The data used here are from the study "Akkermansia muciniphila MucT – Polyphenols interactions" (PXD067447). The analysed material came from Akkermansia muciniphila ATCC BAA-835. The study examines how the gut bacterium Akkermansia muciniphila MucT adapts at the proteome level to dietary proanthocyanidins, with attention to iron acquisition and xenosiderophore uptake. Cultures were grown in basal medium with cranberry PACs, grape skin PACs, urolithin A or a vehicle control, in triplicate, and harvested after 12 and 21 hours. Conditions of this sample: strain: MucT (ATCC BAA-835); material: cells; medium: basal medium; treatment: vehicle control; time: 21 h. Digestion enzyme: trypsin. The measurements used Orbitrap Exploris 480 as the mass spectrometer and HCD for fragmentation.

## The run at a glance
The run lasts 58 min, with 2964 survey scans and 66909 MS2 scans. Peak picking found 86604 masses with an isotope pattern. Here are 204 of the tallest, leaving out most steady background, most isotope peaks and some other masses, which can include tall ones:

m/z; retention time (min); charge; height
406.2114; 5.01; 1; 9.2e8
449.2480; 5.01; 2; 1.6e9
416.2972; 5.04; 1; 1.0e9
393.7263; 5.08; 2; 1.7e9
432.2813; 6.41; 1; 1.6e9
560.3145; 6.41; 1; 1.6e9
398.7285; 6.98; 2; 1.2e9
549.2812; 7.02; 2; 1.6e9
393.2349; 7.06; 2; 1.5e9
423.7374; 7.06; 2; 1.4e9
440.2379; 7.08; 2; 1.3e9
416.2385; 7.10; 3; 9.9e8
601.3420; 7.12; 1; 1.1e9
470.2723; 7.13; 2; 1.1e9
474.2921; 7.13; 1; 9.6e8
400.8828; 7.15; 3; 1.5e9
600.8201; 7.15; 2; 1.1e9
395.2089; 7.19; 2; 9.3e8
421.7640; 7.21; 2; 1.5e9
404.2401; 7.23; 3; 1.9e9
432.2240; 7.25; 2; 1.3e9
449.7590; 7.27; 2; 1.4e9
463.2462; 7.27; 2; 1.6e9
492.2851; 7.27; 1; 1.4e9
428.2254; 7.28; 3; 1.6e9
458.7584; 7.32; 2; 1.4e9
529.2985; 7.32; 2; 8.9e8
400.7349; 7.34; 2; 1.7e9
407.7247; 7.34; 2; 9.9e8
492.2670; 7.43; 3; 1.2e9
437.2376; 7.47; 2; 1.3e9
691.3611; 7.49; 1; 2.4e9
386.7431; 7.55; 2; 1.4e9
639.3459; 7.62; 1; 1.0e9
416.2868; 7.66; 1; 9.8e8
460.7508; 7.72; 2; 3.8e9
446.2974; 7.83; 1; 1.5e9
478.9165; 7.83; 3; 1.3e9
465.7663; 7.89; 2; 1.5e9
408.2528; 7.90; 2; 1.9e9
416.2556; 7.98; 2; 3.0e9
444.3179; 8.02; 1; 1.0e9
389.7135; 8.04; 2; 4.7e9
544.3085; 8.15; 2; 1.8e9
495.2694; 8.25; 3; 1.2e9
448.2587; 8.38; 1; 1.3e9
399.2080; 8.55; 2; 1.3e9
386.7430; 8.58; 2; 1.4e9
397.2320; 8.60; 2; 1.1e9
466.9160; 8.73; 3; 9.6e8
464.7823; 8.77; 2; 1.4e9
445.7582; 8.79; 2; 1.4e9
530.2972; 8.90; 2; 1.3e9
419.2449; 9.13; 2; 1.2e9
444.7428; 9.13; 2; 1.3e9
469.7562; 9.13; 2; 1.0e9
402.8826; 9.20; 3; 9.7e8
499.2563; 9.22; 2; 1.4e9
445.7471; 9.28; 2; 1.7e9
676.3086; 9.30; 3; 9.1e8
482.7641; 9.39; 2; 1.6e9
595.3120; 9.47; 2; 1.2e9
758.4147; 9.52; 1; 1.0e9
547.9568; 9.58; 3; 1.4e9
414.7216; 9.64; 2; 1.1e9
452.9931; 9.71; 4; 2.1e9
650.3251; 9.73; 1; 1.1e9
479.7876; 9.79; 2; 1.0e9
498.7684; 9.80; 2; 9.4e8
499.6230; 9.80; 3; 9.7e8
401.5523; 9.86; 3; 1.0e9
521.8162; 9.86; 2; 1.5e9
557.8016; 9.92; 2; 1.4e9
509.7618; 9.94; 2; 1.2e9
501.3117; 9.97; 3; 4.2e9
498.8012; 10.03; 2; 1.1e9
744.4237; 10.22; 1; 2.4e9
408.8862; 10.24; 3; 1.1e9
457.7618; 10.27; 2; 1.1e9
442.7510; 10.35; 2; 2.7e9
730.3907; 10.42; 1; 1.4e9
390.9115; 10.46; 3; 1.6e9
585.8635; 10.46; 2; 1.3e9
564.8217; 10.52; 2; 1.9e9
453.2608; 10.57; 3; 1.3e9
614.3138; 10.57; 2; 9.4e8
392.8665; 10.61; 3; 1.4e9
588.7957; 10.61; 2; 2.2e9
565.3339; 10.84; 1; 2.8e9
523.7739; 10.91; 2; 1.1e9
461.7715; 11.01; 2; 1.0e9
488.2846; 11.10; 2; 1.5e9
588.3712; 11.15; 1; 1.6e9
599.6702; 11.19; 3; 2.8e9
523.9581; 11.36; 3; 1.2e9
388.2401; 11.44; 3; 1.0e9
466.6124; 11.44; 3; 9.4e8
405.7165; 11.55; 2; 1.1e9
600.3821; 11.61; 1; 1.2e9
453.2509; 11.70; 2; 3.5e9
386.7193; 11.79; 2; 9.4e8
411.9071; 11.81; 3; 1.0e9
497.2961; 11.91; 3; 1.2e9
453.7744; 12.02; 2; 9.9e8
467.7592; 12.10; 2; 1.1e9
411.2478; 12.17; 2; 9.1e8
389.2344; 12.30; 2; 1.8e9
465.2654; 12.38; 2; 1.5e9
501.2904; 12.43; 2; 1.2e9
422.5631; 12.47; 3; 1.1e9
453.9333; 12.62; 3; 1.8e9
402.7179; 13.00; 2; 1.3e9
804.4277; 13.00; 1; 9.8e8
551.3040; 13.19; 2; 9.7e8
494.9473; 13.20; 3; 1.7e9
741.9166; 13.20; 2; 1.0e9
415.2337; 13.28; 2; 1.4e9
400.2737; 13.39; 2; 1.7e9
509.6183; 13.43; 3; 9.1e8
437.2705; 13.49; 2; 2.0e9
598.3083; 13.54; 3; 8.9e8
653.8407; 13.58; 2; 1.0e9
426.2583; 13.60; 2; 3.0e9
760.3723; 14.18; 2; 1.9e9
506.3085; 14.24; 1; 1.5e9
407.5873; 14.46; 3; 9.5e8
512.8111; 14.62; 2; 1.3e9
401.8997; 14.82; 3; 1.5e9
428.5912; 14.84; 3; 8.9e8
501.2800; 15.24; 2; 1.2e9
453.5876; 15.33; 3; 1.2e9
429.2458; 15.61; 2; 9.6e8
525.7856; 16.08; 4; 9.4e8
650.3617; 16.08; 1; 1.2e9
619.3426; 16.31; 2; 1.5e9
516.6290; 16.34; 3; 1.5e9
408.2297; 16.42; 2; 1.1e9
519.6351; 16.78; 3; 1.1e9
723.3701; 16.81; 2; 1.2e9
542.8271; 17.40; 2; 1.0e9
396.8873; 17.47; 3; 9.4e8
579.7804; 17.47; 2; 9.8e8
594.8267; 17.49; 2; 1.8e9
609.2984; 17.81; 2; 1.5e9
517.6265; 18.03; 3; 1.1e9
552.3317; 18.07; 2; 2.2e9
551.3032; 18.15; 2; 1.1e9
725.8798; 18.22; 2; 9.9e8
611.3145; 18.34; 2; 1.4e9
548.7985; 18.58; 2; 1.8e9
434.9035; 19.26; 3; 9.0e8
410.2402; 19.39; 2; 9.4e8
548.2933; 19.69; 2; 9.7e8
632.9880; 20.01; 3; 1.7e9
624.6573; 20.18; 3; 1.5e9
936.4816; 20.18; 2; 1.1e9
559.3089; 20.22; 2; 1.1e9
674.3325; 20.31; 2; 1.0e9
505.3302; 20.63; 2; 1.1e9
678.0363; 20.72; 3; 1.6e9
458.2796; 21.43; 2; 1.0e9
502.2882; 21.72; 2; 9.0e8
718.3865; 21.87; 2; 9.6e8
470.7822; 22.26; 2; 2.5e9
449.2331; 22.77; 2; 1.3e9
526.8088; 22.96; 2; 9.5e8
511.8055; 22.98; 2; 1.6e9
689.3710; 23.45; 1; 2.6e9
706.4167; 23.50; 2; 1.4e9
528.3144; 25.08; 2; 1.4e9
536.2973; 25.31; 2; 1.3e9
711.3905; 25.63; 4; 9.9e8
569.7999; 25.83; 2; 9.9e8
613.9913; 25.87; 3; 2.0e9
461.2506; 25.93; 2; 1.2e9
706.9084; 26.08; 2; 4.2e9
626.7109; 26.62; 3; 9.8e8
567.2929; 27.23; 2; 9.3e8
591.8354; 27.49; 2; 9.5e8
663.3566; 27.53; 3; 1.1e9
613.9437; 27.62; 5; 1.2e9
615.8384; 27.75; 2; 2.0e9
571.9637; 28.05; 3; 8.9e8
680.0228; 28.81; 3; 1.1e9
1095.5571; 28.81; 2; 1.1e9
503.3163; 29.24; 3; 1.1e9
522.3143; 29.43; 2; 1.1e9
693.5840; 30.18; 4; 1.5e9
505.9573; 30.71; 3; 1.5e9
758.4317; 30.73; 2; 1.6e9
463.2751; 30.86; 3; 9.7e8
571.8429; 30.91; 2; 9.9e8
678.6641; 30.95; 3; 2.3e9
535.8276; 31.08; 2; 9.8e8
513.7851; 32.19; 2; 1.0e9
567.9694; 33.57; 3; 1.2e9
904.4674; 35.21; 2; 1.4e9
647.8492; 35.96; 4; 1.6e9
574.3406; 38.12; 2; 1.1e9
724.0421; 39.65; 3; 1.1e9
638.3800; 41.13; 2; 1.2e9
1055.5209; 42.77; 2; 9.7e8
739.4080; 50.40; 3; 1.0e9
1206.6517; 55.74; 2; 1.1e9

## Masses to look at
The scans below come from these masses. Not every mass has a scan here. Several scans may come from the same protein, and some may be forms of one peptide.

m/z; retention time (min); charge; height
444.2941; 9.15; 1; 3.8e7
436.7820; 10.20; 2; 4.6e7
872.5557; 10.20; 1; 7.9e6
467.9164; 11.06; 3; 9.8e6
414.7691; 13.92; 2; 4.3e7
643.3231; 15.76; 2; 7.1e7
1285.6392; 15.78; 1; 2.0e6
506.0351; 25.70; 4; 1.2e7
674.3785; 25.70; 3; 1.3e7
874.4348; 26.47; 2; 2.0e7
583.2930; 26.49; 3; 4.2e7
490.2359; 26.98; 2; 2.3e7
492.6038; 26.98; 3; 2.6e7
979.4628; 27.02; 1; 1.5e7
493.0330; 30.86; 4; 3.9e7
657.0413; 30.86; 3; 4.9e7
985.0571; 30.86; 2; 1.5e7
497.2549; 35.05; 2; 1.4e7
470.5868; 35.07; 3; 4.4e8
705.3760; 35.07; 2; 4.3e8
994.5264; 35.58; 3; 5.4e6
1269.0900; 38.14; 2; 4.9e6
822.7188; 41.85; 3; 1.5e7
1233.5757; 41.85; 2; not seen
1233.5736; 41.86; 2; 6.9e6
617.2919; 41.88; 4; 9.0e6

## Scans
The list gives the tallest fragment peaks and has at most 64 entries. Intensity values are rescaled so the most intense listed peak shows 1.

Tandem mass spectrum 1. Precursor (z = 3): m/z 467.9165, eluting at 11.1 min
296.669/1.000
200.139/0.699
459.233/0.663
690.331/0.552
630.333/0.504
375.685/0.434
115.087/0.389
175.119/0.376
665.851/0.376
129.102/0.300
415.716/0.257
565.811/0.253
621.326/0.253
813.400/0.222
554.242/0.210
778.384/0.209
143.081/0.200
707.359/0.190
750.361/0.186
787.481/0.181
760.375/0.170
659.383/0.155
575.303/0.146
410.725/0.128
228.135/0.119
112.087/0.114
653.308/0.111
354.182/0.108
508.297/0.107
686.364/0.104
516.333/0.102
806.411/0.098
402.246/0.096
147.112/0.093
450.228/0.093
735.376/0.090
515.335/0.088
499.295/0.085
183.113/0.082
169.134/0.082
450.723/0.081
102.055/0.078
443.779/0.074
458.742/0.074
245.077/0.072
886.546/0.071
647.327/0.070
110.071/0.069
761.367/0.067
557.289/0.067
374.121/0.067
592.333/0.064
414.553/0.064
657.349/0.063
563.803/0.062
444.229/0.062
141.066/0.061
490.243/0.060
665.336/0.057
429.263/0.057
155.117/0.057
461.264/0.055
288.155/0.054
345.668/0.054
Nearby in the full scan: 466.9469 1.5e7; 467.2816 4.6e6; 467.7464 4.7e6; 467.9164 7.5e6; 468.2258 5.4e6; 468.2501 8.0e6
Plausible peptides:
1. AAEDEVKERINK (prob. 0.99)
From: succinate dehydrogenase (Amuc_0985, B2UQS9)
Marked peaks:
  147.112 y1
  659.383 y5
  787.481 y6
  886.546 y7
  443.779 y7²⁺
  508.297 y8²⁺
  565.811 y9²⁺
  630.333 y10²⁺
  665.851 y11²⁺
  143.081 b2
  129.102 y1-H2O
  499.295 y8-H2O²⁺
  621.326 y10-H2O²⁺
  115.087 a2
  374.121 internal EDE
  102.055 imm(E)
  112.087 imm(R-NH3)

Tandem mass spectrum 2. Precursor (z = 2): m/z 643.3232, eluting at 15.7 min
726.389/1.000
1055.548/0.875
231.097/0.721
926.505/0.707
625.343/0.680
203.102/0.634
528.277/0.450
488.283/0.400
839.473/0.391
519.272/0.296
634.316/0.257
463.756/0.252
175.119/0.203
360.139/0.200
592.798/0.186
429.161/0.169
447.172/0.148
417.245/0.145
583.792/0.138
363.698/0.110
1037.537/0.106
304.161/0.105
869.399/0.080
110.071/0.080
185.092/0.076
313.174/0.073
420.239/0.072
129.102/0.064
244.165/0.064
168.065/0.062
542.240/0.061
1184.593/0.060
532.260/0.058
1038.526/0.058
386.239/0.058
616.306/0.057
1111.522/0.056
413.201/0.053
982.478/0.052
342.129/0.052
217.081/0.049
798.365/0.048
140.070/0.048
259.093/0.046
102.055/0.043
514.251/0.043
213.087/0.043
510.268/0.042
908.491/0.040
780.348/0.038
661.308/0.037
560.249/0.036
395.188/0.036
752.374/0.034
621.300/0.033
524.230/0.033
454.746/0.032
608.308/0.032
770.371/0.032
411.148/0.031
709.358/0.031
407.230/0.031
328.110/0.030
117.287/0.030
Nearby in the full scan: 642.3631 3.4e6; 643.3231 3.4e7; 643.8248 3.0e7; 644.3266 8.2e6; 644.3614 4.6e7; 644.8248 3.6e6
Plausible peptides:
1. TEESLTHAIER (prob. 0.99)
From: succinate dehydrogenase (Amuc_0985, B2UQS9)
Marked peaks:
  175.119 y1
  304.161 y2
  417.245 y3
  488.283 y4
  625.343 y5
  313.174 y5²⁺
  726.389 y6
  363.698 y6²⁺
  839.473 y7
  420.239 y7²⁺
  926.505 y8
  463.756 y8²⁺
  1055.548 y9
  528.277 y9²⁺
  1184.593 y10
  592.798 y10²⁺
  231.097 b2
  360.139 b3
  447.172 b4
  661.308 b6
  798.365 b7
  869.399 b8
  982.478 b9
  1111.522 b10
  709.358 y6-NH3
  908.491 y8-H2O
  454.746 y8-H2O²⁺
  1037.537 y9-H2O
  1038.526 y9-NH3
  519.272 y9-H2O²⁺
  583.792 y10-H2O²⁺
  213.087 b2-H2O
  342.129 b3-H2O
  429.161 b4-H2O
  542.240 b5-H2O
  780.348 b7-H2O
  203.102 a2
  770.371 a7
  634.316 parent-H2O²⁺
  217.081 internal ES
  259.093 internal EE
  102.055 imm(E)
  110.071 imm(H)

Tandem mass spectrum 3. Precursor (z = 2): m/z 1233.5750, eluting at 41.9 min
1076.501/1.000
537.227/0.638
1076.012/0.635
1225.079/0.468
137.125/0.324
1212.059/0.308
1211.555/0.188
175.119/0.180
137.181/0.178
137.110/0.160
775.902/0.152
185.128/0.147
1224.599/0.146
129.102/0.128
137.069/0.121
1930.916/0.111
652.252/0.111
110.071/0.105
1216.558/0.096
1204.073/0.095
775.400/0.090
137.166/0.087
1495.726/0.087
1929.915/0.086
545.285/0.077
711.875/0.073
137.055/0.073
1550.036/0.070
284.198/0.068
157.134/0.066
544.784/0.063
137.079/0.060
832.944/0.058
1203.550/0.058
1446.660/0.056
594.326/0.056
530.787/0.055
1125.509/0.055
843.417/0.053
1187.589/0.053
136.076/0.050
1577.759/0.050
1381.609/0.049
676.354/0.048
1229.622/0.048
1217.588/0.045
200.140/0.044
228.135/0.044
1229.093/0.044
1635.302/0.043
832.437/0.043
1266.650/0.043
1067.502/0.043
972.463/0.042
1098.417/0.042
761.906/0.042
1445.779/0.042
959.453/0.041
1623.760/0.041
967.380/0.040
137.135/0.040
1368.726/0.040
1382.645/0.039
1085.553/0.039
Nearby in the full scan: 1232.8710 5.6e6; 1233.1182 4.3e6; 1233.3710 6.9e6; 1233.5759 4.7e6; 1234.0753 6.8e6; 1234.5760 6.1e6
Plausible peptides:
1. TVDSFHRELGLIMWEDCGMAR (prob. 0.90)
From: succinate dehydrogenase (Amuc_0985, B2UQS9)
Marked peaks:
  175.119 y1
  537.227 y5
  652.252 y6
  967.380 y8
  1098.417 y9
  1381.609 y12
  1623.760 y14
  1076.012 y18²⁺
  843.417 b7
  972.463 b8
  1085.553 b9
  1368.726 b12
  1929.915 b16
  1067.502 y18-NH3²⁺
  676.354 b12-NH3²⁺
  1225.079 parent-NH3²⁺
  284.198 internal LGL
  110.071 imm(H)
  1930.916 b16 iso1

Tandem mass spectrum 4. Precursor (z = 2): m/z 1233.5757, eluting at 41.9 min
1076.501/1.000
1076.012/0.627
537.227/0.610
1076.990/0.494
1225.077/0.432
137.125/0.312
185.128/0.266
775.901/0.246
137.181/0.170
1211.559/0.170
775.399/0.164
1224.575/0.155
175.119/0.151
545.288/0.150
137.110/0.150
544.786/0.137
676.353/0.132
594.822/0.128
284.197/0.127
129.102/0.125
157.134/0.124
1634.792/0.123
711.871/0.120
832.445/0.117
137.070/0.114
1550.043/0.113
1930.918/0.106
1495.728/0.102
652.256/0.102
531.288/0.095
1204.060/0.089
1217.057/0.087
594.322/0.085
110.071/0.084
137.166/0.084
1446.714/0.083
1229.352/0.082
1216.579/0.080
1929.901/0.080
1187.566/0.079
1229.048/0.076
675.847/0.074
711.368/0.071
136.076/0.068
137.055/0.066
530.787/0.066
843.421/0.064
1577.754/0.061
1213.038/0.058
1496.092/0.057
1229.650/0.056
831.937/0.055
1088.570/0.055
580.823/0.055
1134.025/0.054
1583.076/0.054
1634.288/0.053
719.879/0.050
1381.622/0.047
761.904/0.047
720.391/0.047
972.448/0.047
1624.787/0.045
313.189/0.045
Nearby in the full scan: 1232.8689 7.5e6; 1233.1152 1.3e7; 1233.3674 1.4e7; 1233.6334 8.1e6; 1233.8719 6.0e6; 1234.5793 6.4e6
The same precursor as scan 3 and at about the same time. The peaks in common include scan 3's b7, b8, b16, y1, y5, y6, y12 and y18²⁺.
Plausible peptides:
1. TVDSFHRELGLIMWEDCGMAR (prob. 0.90)
From: succinate dehydrogenase (Amuc_0985, B2UQS9)
Marked peaks:
  175.119 y1
  537.227 y5
  652.256 y6
  1381.622 y12
  1076.012 y18²⁺
  843.421 b7
  972.448 b8
  1929.901 b16
  676.353 b12-NH3²⁺
  1224.575 parent-H2O²⁺
  1225.077 parent-NH3²⁺
  284.197 internal LGL
  110.071 imm(H)
  1930.918 b16 iso1

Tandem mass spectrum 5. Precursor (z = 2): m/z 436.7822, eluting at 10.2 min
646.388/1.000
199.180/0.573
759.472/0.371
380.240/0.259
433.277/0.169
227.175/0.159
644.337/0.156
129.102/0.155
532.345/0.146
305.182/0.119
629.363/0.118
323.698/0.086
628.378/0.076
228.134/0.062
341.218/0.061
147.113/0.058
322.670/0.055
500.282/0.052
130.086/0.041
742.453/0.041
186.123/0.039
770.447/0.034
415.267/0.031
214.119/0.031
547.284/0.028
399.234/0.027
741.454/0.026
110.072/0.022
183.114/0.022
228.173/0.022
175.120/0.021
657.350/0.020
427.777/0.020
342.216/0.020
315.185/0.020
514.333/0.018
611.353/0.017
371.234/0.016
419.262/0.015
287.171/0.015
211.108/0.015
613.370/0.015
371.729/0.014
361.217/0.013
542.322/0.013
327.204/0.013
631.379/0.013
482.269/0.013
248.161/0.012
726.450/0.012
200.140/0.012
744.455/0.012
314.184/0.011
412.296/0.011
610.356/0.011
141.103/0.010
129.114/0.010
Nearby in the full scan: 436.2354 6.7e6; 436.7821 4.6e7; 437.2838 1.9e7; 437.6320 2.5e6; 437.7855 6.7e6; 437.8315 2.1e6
Plausible peptides:
1. LLNVKGTK (prob. 0.99)
From: succinate dehydrogenase (Amuc_0985, B2UQS9)
Marked peaks:
  147.113 y1
  248.161 y2
  305.182 y3
  433.277 y4
  532.345 y5
  646.388 y6
  323.698 y6²⁺
  759.472 y7
  380.240 y7²⁺
  227.175 b2
  341.218 b3
  726.450 b7
  129.102 y1-H2O
  130.086 y1-NH3
  287.171 y3-H2O
  415.267 y4-H2O
  514.333 y5-H2O
  628.378 y6-H2O
  629.363 y6-NH3
  315.185 y6-NH3²⁺
  741.454 y7-H2O
  371.234 y7-H2O²⁺
  371.729 y7-NH3²⁺
  199.180 a2
  427.777 parent-H2O²⁺
  186.123 internal KG
  200.140 internal LN-CO
  214.119 internal NV
  228.134 internal LN
  327.204 internal LNV
  342.216 internal NVK
  399.234 internal NVKG

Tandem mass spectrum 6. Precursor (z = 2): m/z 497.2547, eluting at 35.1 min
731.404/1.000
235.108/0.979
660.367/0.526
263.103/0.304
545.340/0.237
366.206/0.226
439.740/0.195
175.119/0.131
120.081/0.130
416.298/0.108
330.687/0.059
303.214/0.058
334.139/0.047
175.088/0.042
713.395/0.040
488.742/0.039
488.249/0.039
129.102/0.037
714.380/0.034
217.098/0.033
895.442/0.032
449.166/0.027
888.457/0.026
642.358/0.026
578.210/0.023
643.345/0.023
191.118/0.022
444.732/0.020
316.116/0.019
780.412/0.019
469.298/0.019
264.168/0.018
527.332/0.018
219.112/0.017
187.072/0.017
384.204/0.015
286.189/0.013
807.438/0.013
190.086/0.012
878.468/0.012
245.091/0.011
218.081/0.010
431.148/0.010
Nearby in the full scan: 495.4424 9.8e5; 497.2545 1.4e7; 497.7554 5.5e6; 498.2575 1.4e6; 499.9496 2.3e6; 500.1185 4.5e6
Plausible peptides:
1. DFADEIKR (prob. 0.99)
From: succinate dehydrogenase (Amuc_0985, B2UQS9)
Marked peaks:
  175.119 y1
  303.214 y2
  416.298 y3
  545.340 y4
  660.367 y5
  330.687 y5²⁺
  731.404 y6
  366.206 y6²⁺
  878.468 y7
  439.740 y7²⁺
  263.103 b2
  334.139 b3
  449.166 b4
  578.210 b5
  286.189 y2-NH3
  527.332 y4-H2O
  264.168 y4-H2O²⁺
  642.358 y5-H2O
  643.345 y5-NH3
  713.395 y6-H2O
  714.380 y6-NH3
  245.091 b2-H2O
  235.108 a2
  488.249 parent-H2O²⁺
  488.742 parent-NH3²⁺
  187.072 internal AD
  191.118 internal FA-CO
  219.112 internal FA
  316.116 internal ADE
  120.081 imm(F)

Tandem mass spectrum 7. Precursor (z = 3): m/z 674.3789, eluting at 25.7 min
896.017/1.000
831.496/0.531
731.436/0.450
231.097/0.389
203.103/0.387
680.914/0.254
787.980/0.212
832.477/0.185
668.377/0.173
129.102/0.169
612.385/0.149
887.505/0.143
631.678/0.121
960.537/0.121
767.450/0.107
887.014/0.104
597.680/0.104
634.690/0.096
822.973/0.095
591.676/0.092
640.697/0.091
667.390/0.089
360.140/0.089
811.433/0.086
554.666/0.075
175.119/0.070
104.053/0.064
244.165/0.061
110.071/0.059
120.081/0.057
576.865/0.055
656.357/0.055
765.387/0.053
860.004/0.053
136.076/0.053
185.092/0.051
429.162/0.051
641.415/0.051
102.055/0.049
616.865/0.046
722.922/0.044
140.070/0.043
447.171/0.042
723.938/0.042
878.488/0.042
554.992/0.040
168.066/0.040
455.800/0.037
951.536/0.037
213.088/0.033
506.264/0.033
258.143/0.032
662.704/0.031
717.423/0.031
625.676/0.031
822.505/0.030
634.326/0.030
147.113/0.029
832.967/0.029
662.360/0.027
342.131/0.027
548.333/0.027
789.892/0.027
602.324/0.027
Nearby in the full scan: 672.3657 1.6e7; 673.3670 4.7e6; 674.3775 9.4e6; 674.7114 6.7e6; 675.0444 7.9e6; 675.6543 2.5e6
Relative to scan 2, this peptide measures about 735.48 Da heavier. The peaks in common include that scan's b2, b3 and b4. Moved by the same mass, divided by the ion's charge: scan 2's y5²⁺ to 680.914 (y11²⁺ here), y6²⁺ to 731.436 (y12²⁺ here), y7²⁺ to 787.980 (y13²⁺ here), y8²⁺ to 831.496 (y14²⁺ here), y9²⁺ to 896.017 (y15²⁺ here).
Plausible peptides:
1. TEESLTHAIERIPQLRK (prob. 0.99)
From: succinate dehydrogenase (Amuc_0985, B2UQS9)
Marked peaks:
  147.113 y1
  641.415 y5
  455.800 y7²⁺
  576.865 y9²⁺
  612.385 y10²⁺
  680.914 y11²⁺
  731.436 y12²⁺
  787.980 y13²⁺
  831.496 y14²⁺
  554.666 y14³⁺
  896.017 y15²⁺
  597.680 y15³⁺
  960.537 y16²⁺
  640.697 y16³⁺
  231.097 b2
  360.140 b3
  447.171 b4
  634.326 b11²⁺
  129.102 y1-H2O
  722.922 y12-NH3²⁺
  822.973 y14-NH3²⁺
  887.014 y15-H2O²⁺
  887.505 y15-NH3²⁺
  951.536 y16-H2O²⁺
  213.088 b2-H2O
  342.131 b3-H2O
  429.162 b4-H2O
  203.103 a2
  668.377 parent-H2O³⁺
  102.055 imm(E)
  110.071 imm(H)

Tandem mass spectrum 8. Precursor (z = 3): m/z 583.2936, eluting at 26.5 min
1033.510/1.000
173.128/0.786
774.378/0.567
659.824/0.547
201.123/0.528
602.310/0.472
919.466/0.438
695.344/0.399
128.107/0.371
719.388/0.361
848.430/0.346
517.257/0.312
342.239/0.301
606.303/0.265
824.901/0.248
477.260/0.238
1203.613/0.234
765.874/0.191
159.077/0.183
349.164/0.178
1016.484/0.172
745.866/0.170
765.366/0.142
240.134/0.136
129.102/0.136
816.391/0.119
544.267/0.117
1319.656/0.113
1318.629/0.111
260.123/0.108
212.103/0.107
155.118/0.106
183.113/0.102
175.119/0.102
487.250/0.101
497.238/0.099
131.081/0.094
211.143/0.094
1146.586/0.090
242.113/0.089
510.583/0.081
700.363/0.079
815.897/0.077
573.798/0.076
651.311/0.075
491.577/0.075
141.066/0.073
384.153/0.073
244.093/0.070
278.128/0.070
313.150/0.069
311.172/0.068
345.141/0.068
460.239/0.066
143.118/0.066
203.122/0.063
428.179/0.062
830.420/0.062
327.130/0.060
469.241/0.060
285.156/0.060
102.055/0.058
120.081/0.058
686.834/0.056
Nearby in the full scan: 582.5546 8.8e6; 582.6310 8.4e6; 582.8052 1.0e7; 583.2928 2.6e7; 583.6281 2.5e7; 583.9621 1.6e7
Plausible peptides:
1. VTGTADGINAELEKACR (prob. 0.99)
From: succinate dehydrogenase (Amuc_0985, B2UQS9)
Marked peaks:
  175.119 y1
  278.128 y2
  349.164 y3
  477.260 y4
  606.303 y5
  719.388 y6
  848.430 y7
  919.466 y8
  460.239 y8²⁺
  1033.510 y9
  517.257 y9²⁺
  1146.586 y10
  573.798 y10²⁺
  1203.613 y11
  602.310 y11²⁺
  659.824 y12²⁺
  695.344 y13²⁺
  745.866 y14²⁺
  774.378 y15²⁺
  824.901 y16²⁺
  201.123 b2
  700.363 b14²⁺
  830.420 y7-H2O
  1016.484 y9-NH3
  651.311 y12-NH3²⁺
  686.834 y13-NH3²⁺
  765.366 y15-H2O²⁺
  815.897 y16-H2O²⁺
  816.391 y16-NH3²⁺
  183.113 b2-H2O
  240.134 b3-H2O
  173.128 a2
  131.081 internal TG-CO
  141.066 internal TG-H2O
  159.077 internal TG
  242.113 internal TGT-H2O
  244.093 internal ADG
  260.123 internal TGT
  285.156 internal GIN
  345.141 internal GTAD
  102.055 imm(E)
  765.874 y15-H2O²⁺ iso1

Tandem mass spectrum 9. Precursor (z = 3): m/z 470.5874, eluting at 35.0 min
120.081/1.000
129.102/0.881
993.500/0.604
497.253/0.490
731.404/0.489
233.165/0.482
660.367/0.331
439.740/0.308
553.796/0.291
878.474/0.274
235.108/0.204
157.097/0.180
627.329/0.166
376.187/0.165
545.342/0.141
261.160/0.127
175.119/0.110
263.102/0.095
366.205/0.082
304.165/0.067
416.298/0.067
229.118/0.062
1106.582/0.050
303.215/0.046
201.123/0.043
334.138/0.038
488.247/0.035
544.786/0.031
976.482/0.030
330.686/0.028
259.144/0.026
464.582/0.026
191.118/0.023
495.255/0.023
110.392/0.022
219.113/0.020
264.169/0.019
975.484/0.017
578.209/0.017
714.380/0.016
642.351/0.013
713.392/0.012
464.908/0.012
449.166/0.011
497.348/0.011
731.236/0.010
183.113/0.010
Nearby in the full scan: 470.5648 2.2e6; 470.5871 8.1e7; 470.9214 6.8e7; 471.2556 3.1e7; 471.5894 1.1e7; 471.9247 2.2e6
Relative to scan 6, this peptide measures about 416.25 Da heavier. The two peak together, so the shorter may have broken off the longer in the ion source. Shared peaks include scan 6's y3, y4, y5, y5²⁺, y6, y6²⁺, y7 and y7²⁺.
Plausible peptides:
1. GVFLDFADEIKR (prob. 0.99)
From: succinate dehydrogenase (Amuc_0985, B2UQS9)
Marked peaks:
  175.119 y1
  303.215 y2
  416.298 y3
  545.342 y4
  660.367 y5
  330.686 y5²⁺
  731.404 y6
  366.205 y6²⁺
  878.474 y7
  439.740 y7²⁺
  993.500 y8
  497.253 y8²⁺
  1106.582 y9
  553.796 y9²⁺
  627.329 y10²⁺
  157.097 b2
  304.165 b3
  264.169 y4-H2O²⁺
  642.351 y5-H2O
  713.392 y6-H2O
  714.380 y6-NH3
  975.484 y8-H2O
  976.482 y8-NH3
  488.247 y8-H2O²⁺
  544.786 y9-H2O²⁺
  129.102 a2
  464.582 parent-H2O³⁺
  464.908 parent-NH3³⁺
  191.118 internal FA-CO
  201.123 internal LD-CO
  219.113 internal FA
  229.118 internal LD
  233.165 internal FL-CO
  235.108 internal DF-CO
  261.160 internal FL
  263.102 internal DF
  334.138 internal DFA
  376.187 internal FLD
  449.166 internal DFAD
  120.081 imm(F)

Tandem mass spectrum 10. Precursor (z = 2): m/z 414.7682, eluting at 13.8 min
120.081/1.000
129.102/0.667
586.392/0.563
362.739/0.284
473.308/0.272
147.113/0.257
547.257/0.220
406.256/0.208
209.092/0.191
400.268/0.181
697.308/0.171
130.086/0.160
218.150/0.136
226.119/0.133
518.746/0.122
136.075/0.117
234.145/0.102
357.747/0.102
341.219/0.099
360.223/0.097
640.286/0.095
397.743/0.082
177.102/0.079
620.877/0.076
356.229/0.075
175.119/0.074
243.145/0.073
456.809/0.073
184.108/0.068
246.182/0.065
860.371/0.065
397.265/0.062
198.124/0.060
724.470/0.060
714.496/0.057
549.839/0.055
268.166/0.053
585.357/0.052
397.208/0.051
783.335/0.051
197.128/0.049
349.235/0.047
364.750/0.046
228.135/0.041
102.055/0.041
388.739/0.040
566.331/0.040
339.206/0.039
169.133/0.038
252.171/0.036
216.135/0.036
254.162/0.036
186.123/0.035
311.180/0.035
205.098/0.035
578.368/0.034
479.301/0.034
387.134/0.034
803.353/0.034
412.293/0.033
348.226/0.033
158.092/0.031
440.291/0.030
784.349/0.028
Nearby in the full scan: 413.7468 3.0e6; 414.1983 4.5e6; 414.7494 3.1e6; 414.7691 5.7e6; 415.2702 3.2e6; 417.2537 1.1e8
Plausible peptides:
1. NKLLNVK (prob. 0.99)
From: succinate dehydrogenase (Amuc_0985, B2UQS9)
Marked peaks:
  147.113 y1
  246.182 y2
  360.223 y3
  473.308 y4
  586.392 y5
  357.747 y6²⁺
  243.145 b2
  356.229 b3
  129.102 y1-H2O
  130.086 y1-NH3
  349.235 y6-NH3²⁺
  226.119 b2-NH3
  339.206 b3-NH3
  566.331 b5-NH3
  406.256 parent-NH3²⁺
  341.219 internal LLN

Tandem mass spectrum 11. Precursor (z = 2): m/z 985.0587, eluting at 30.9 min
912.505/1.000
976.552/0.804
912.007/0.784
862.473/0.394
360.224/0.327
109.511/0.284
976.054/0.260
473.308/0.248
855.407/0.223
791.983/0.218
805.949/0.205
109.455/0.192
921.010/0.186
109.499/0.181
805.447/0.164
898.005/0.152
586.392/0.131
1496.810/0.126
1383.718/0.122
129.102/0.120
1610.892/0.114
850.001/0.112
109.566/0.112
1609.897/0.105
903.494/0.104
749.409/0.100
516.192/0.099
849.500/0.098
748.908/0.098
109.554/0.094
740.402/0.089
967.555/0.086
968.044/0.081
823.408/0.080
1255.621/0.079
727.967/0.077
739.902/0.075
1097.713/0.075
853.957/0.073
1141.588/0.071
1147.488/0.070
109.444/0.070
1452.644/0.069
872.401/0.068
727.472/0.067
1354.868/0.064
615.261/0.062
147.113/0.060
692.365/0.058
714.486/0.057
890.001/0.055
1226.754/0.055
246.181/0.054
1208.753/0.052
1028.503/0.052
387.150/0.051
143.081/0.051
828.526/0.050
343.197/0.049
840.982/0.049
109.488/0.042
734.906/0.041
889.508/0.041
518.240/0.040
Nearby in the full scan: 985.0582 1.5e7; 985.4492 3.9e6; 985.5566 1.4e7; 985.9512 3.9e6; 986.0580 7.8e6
Against scan 1, the neutral mass is about 567.38 Da heavier. Shared peaks include that scan's b2 and y1. Moved by the same mass, divided by the ion's charge: that scan's y5 to 1226.754 (y10 here), y6 to 1354.868 (y11 here), y7²⁺ to 727.472 (y12²⁺ here), y8²⁺ to 791.983 (y13²⁺ here), y9²⁺ to 849.500 (y14²⁺ here).
Plausible peptides:
1. AAEDEVKERINKLLNVK (prob. 0.99)
From: succinate dehydrogenase (Amuc_0985, B2UQS9)
Marked peaks:
  147.113 y1
  246.181 y2
  360.224 y3
  473.308 y4
  586.392 y5
  714.486 y6
  828.526 y7
  1097.713 y9
  1226.754 y10
  1354.868 y11
  727.472 y12²⁺
  791.983 y13²⁺
  849.500 y14²⁺
  143.081 b2
  387.150 b4
  516.192 b5
  615.261 b6
  872.401 b8
  1028.503 b9
  1141.588 b10
  1255.621 b11
  1383.718 b12
  692.365 b12²⁺
  1496.810 b13
  748.908 b13²⁺
  1609.897 b14
  805.447 b14²⁺
  862.473 b15²⁺
  912.007 b16²⁺
  129.102 y1-H2O
  343.197 y3-NH3
  1208.753 y10-H2O
  840.982 y14-NH3²⁺
  739.902 b13-H2O²⁺
  740.402 b13-NH3²⁺
  853.957 b15-NH3²⁺
  903.494 b16-NH3²⁺
  976.054 parent-H2O²⁺
  976.552 parent-NH3²⁺
  727.967 y12²⁺ iso1
  749.409 b13²⁺ iso1
  805.949 b14²⁺ iso1
  850.001 y14²⁺ iso1
  912.505 b16²⁺ iso1
  1610.892 b14 iso1

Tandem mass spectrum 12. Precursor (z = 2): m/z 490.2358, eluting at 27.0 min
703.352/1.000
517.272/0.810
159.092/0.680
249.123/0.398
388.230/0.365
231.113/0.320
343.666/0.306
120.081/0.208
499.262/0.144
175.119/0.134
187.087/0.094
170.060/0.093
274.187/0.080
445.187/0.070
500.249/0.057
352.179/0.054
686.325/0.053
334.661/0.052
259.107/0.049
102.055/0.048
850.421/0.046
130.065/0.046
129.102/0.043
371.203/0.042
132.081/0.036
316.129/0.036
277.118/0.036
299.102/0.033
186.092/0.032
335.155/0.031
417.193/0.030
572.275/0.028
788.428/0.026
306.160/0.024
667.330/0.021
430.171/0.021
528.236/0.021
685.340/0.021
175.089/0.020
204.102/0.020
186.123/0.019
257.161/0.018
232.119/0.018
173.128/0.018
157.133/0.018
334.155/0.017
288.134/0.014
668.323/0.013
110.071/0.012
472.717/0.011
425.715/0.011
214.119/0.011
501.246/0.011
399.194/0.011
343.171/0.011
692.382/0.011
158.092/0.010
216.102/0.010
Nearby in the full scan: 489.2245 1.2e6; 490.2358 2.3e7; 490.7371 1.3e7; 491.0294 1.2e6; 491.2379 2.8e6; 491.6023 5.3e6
Plausible peptides:
1. EFWENVR (prob. 0.99)
From: succinate dehydrogenase (Amuc_0985, B2UQS9)
Marked peaks:
  175.119 y1
  274.187 y2
  388.230 y3
  517.272 y4
  703.352 y5
  352.179 y5²⁺
  850.421 y6
  425.715 y6²⁺
  277.118 b2
  158.092 y1-NH3
  257.161 y2-NH3
  371.203 y3-NH3
  499.262 y4-H2O
  500.249 y4-NH3
  685.340 y5-H2O
  686.325 y5-NH3
  343.171 y5-H2O²⁺
  343.666 y5-NH3²⁺
  259.107 b2-H2O
  445.187 b3-H2O
  102.055 a1
  249.123 a2
  186.123 internal NV-CO
  214.119 internal NV
  288.134 internal WE-CO
  306.160 internal FW-CO
  316.129 internal WE
  334.155 internal FW
  430.171 internal WEN
  120.081 imm(F)
  159.092 imm(W)

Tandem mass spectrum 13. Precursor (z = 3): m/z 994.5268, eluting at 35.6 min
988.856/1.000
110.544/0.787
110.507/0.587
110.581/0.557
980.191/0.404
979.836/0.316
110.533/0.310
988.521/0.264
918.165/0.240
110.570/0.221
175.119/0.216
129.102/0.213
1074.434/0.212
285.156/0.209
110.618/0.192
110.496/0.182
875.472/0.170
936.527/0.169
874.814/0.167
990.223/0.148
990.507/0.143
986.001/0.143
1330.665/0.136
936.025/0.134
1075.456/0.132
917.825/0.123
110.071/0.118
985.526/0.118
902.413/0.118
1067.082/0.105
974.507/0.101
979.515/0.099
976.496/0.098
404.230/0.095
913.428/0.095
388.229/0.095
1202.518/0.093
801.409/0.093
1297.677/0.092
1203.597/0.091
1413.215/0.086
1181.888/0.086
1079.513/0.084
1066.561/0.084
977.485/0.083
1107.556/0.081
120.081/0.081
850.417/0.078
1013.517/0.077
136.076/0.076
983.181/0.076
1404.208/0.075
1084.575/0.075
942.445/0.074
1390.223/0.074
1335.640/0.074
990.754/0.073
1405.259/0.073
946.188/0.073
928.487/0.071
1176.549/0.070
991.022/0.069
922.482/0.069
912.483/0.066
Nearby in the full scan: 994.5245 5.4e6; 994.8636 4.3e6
Relative to scan 7, the neutral mass is about 960.44 Da heavier. Shifted by that mass, divided by the ion's charge: that scan's y1 to 1107.556 (y8 here), y7²⁺ to 936.025 (y14²⁺ here), y14³⁺ to 874.814 (y21³⁺ here), y15³⁺ to 917.825 (y22³⁺ here).
Plausible peptides:
1. TEESLTHAIERIPQLRKEFWENVR (prob. 0.60)
2. something else (prob. 0.40)
From: succinate dehydrogenase (Amuc_0985, B2UQS9), if the peptide is right
Marked peaks:
  175.119 y1
  388.229 y3
  850.417 y6
  1107.556 y8
  936.025 y14²⁺
  874.814 y21³⁺
  917.825 y22³⁺
  1066.561 b18²⁺
  1297.677 b21²⁺
  1404.208 b23²⁺
  988.521 parent-H2O³⁺
  988.856 parent-NH3³⁺
  110.071 imm(H)
  120.081 imm(F)
  918.165 y22³⁺ iso1
  936.527 y14²⁺ iso1

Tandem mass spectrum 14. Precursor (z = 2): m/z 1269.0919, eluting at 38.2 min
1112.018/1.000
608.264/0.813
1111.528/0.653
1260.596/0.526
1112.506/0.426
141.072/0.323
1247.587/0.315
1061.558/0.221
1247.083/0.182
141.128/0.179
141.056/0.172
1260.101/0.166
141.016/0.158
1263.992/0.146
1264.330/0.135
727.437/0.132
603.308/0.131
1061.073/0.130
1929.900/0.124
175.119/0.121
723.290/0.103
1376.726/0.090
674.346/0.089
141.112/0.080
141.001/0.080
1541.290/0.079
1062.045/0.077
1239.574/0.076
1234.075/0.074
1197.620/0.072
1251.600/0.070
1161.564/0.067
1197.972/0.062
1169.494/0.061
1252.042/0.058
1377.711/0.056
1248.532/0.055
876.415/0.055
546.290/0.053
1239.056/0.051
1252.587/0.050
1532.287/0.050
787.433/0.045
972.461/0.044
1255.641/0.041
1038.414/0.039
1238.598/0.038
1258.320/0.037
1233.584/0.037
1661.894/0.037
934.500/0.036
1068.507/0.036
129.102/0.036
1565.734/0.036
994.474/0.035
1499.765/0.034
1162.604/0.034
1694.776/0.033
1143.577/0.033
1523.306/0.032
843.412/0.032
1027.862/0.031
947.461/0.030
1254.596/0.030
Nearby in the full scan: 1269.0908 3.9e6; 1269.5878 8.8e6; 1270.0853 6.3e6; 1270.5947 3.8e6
Plausible peptides:
1. TVDSFHRELGLIMWEDC(+71.04)GMAR (prob. 0.35)
2. something else (prob. 0.65)
From: succinate dehydrogenase (Amuc_0985, B2UQS9), if the peptide is right
Marked peaks:
  175.119 y1
  608.264 y5
  723.290 y6
  1038.414 y8
  1565.734 y13
  1694.776 y14
  994.474 y16²⁺
  1111.528 y18²⁺
  843.412 b7
  972.461 b8
  1255.641 b11
  1499.765 b13
  1929.900 b16
  1068.507 b9-NH3
  1238.598 b11-NH3
  1260.101 parent-H2O²⁺
  1260.596 parent-NH3²⁺

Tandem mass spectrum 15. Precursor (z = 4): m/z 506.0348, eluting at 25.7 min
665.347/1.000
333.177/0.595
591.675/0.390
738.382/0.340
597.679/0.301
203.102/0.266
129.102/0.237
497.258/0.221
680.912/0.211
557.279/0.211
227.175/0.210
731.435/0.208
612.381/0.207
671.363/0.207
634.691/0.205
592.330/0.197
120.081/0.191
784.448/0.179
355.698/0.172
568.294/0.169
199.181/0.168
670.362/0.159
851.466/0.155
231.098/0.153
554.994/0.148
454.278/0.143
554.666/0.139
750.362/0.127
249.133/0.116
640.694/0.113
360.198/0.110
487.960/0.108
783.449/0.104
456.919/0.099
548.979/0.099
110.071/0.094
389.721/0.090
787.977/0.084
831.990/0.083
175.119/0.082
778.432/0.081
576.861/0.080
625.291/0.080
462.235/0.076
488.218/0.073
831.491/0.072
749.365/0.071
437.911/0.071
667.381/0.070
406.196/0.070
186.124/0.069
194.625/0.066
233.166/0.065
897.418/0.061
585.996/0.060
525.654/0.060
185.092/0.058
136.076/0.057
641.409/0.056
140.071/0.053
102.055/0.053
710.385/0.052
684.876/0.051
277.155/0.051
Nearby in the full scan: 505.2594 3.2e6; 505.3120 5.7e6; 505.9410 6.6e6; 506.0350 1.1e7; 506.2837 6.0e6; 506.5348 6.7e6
Same neutral mass as scan 7, in a different charge state and at about the same time. Recurring here: that scan's y10²⁺, y11²⁺, y12²⁺, y13²⁺, y14²⁺, y14³⁺, y15³⁺ and y16³⁺.
Plausible peptides:
1. TEESLTHAIERIPQLRK (prob. 0.99)
From: succinate dehydrogenase (Amuc_0985, B2UQS9)
Marked peaks:
  641.409 y5
  576.861 y9²⁺
  612.381 y10²⁺
  680.912 y11²⁺
  454.278 y11³⁺
  731.435 y12²⁺
  487.960 y12³⁺
  787.977 y13²⁺
  525.654 y13³⁺
  831.491 y14²⁺
  554.666 y14³⁺
  597.679 y15³⁺
  640.694 y16³⁺
  231.098 b2
  129.102 y1-H2O
  203.102 a2
  102.055 imm(E)
  110.071 imm(H)
  831.990 y14²⁺ iso1

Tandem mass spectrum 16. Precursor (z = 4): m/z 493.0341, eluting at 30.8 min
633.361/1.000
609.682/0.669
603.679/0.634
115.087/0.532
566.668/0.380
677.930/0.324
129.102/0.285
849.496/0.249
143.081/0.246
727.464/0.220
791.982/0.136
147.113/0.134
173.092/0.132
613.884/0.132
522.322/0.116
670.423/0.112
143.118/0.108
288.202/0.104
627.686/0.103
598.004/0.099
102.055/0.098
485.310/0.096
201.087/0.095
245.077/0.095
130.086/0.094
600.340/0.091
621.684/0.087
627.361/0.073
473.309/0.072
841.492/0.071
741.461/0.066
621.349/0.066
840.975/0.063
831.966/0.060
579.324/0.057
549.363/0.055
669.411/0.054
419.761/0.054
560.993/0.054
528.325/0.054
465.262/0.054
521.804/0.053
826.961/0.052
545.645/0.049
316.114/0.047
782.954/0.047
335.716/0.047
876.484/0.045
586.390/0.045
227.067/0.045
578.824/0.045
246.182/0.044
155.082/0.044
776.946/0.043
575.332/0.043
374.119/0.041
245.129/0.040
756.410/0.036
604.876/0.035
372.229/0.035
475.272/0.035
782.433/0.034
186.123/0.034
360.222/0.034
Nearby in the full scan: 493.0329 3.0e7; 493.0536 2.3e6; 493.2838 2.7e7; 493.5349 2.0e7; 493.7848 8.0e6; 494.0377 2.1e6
The same neutral mass as scan 11, at another charge and at about the same time. Recurring here: that scan's y1, y2, y3, y4, y5, y12²⁺, y13²⁺ and y14²⁺.
Plausible peptides:
1. AAEDEVKERINKLLNVK (prob. 0.99)
From: succinate dehydrogenase (Amuc_0985, B2UQS9)
Marked peaks:
  147.113 y1
  246.182 y2
  360.222 y3
  473.309 y4
  586.390 y5
  549.363 y9²⁺
  613.884 y10²⁺
  677.930 y11²⁺
  727.464 y12²⁺
  485.310 y12³⁺
  791.982 y13²⁺
  528.325 y13³⁺
  849.496 y14²⁺
  566.668 y14³⁺
  609.682 y15³⁺
  633.361 y16³⁺
  475.272 y16⁴⁺
  143.081 b2
  129.102 y1-H2O
  130.086 y1-NH3
  604.876 y10-H2O²⁺
  669.411 y11-NH3²⁺
  115.087 a2
  173.092 internal AE-CO
  201.087 internal AE
  227.067 internal ED-H2O
  245.077 internal ED
  316.114 internal AED
  374.119 internal EDE
  102.055 imm(E)

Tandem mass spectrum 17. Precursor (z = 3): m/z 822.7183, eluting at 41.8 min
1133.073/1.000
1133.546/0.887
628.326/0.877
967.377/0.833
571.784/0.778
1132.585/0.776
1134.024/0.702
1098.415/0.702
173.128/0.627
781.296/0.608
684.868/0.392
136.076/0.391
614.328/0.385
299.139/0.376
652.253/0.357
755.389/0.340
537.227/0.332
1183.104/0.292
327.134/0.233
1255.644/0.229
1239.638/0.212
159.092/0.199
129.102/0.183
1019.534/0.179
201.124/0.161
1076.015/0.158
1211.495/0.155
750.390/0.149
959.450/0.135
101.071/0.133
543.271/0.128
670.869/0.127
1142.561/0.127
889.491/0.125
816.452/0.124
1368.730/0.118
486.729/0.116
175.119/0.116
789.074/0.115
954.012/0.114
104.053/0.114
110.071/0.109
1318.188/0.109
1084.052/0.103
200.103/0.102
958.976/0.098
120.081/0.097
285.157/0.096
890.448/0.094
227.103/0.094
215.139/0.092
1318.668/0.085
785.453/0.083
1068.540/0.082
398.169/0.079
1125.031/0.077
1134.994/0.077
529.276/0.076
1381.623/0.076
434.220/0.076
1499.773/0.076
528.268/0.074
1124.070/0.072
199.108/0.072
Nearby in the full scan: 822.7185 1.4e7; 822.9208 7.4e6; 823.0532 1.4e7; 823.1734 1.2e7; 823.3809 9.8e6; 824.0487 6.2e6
Same neutral mass as scan 3, in a different charge state and at about the same time. Recurring here: that scan's b12, y1, y5, y6, y8 and y9.
Plausible peptides:
1. TVDSFHRELGLIMWEDCGMAR (prob. 0.99)
From: succinate dehydrogenase (Amuc_0985, B2UQS9)
Marked peaks:
  175.119 y1
  434.220 y4
  537.227 y5
  652.253 y6
  781.296 y7
  967.377 y8
  1098.415 y9
  1211.495 y10
  201.124 b2
  486.729 b8²⁺
  543.271 b9²⁺
  1142.561 b10
  571.784 b10²⁺
  1255.644 b11
  628.326 b11²⁺
  1368.730 b12
  684.868 b12²⁺
  1499.773 b13
  750.390 b13²⁺
  173.128 a2
  528.268 internal SFHR
  104.053 imm(M)
  110.071 imm(H)
  120.081 imm(F)
  159.092 imm(W)

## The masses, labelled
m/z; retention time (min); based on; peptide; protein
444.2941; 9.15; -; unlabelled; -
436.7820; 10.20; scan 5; LLNVKGTK; succinate dehydrogenase (B2UQS9)
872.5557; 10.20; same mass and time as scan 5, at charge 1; LLNVKGTK; succinate dehydrogenase (B2UQS9)
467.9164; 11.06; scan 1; AAEDEVKERINK; succinate dehydrogenase (B2UQS9)
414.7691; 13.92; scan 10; NKLLNVK; succinate dehydrogenase (B2UQS9)
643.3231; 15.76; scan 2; TEESLTHAIER; succinate dehydrogenase (B2UQS9)
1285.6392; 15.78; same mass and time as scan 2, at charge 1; TEESLTHAIER; succinate dehydrogenase (B2UQS9)
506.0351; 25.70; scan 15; TEESLTHAIERIPQLRK; succinate dehydrogenase (B2UQS9)
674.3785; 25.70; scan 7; TEESLTHAIERIPQLRK; succinate dehydrogenase (B2UQS9)
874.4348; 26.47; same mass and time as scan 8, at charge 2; VTGTADGINAELEKACR; succinate dehydrogenase (B2UQS9)
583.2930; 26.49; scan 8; VTGTADGINAELEKACR; succinate dehydrogenase (B2UQS9)
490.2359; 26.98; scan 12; EFWENVR; succinate dehydrogenase (B2UQS9)
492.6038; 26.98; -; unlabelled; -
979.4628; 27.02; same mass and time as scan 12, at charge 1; EFWENVR; succinate dehydrogenase (B2UQS9)
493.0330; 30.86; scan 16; AAEDEVKERINKLLNVK; succinate dehydrogenase (B2UQS9)
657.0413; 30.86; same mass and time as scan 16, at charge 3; AAEDEVKERINKLLNVK; succinate dehydrogenase (B2UQS9)
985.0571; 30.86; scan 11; AAEDEVKERINKLLNVK; succinate dehydrogenase (B2UQS9)
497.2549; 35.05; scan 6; DFADEIKR; succinate dehydrogenase (B2UQS9)
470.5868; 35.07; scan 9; GVFLDFADEIKR; succinate dehydrogenase (B2UQS9)
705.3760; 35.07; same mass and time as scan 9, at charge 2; GVFLDFADEIKR; succinate dehydrogenase (B2UQS9)
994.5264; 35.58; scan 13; TEESLTHAIERIPQLRKEFWENVR (uncertain); succinate dehydrogenase (B2UQS9), if the peptide is right
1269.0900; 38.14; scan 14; TVDSFHRELGLIMWEDC(+71.04)GMAR (only a guess); succinate dehydrogenase (B2UQS9), if the peptide is right
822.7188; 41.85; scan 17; TVDSFHRELGLIMWEDCGMAR; succinate dehydrogenase (B2UQS9)
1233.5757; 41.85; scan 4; TVDSFHRELGLIMWEDCGMAR; succinate dehydrogenase (B2UQS9)
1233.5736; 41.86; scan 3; TVDSFHRELGLIMWEDCGMAR; succinate dehydrogenase (B2UQS9)
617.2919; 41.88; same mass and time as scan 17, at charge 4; TVDSFHRELGLIMWEDCGMAR; succinate dehydrogenase (B2UQS9)

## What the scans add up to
- Scans 1, 2, 3, 4, 5, 6, 7, 8, 9, 10, 11, 12, 15, 16 and 17: 11 peptides of succinate dehydrogenase (Amuc_0985, B2UQS9). These scans cover residues 368-379 and 492-573 of its 652 residues. Scans 13 and 14 may belong here too.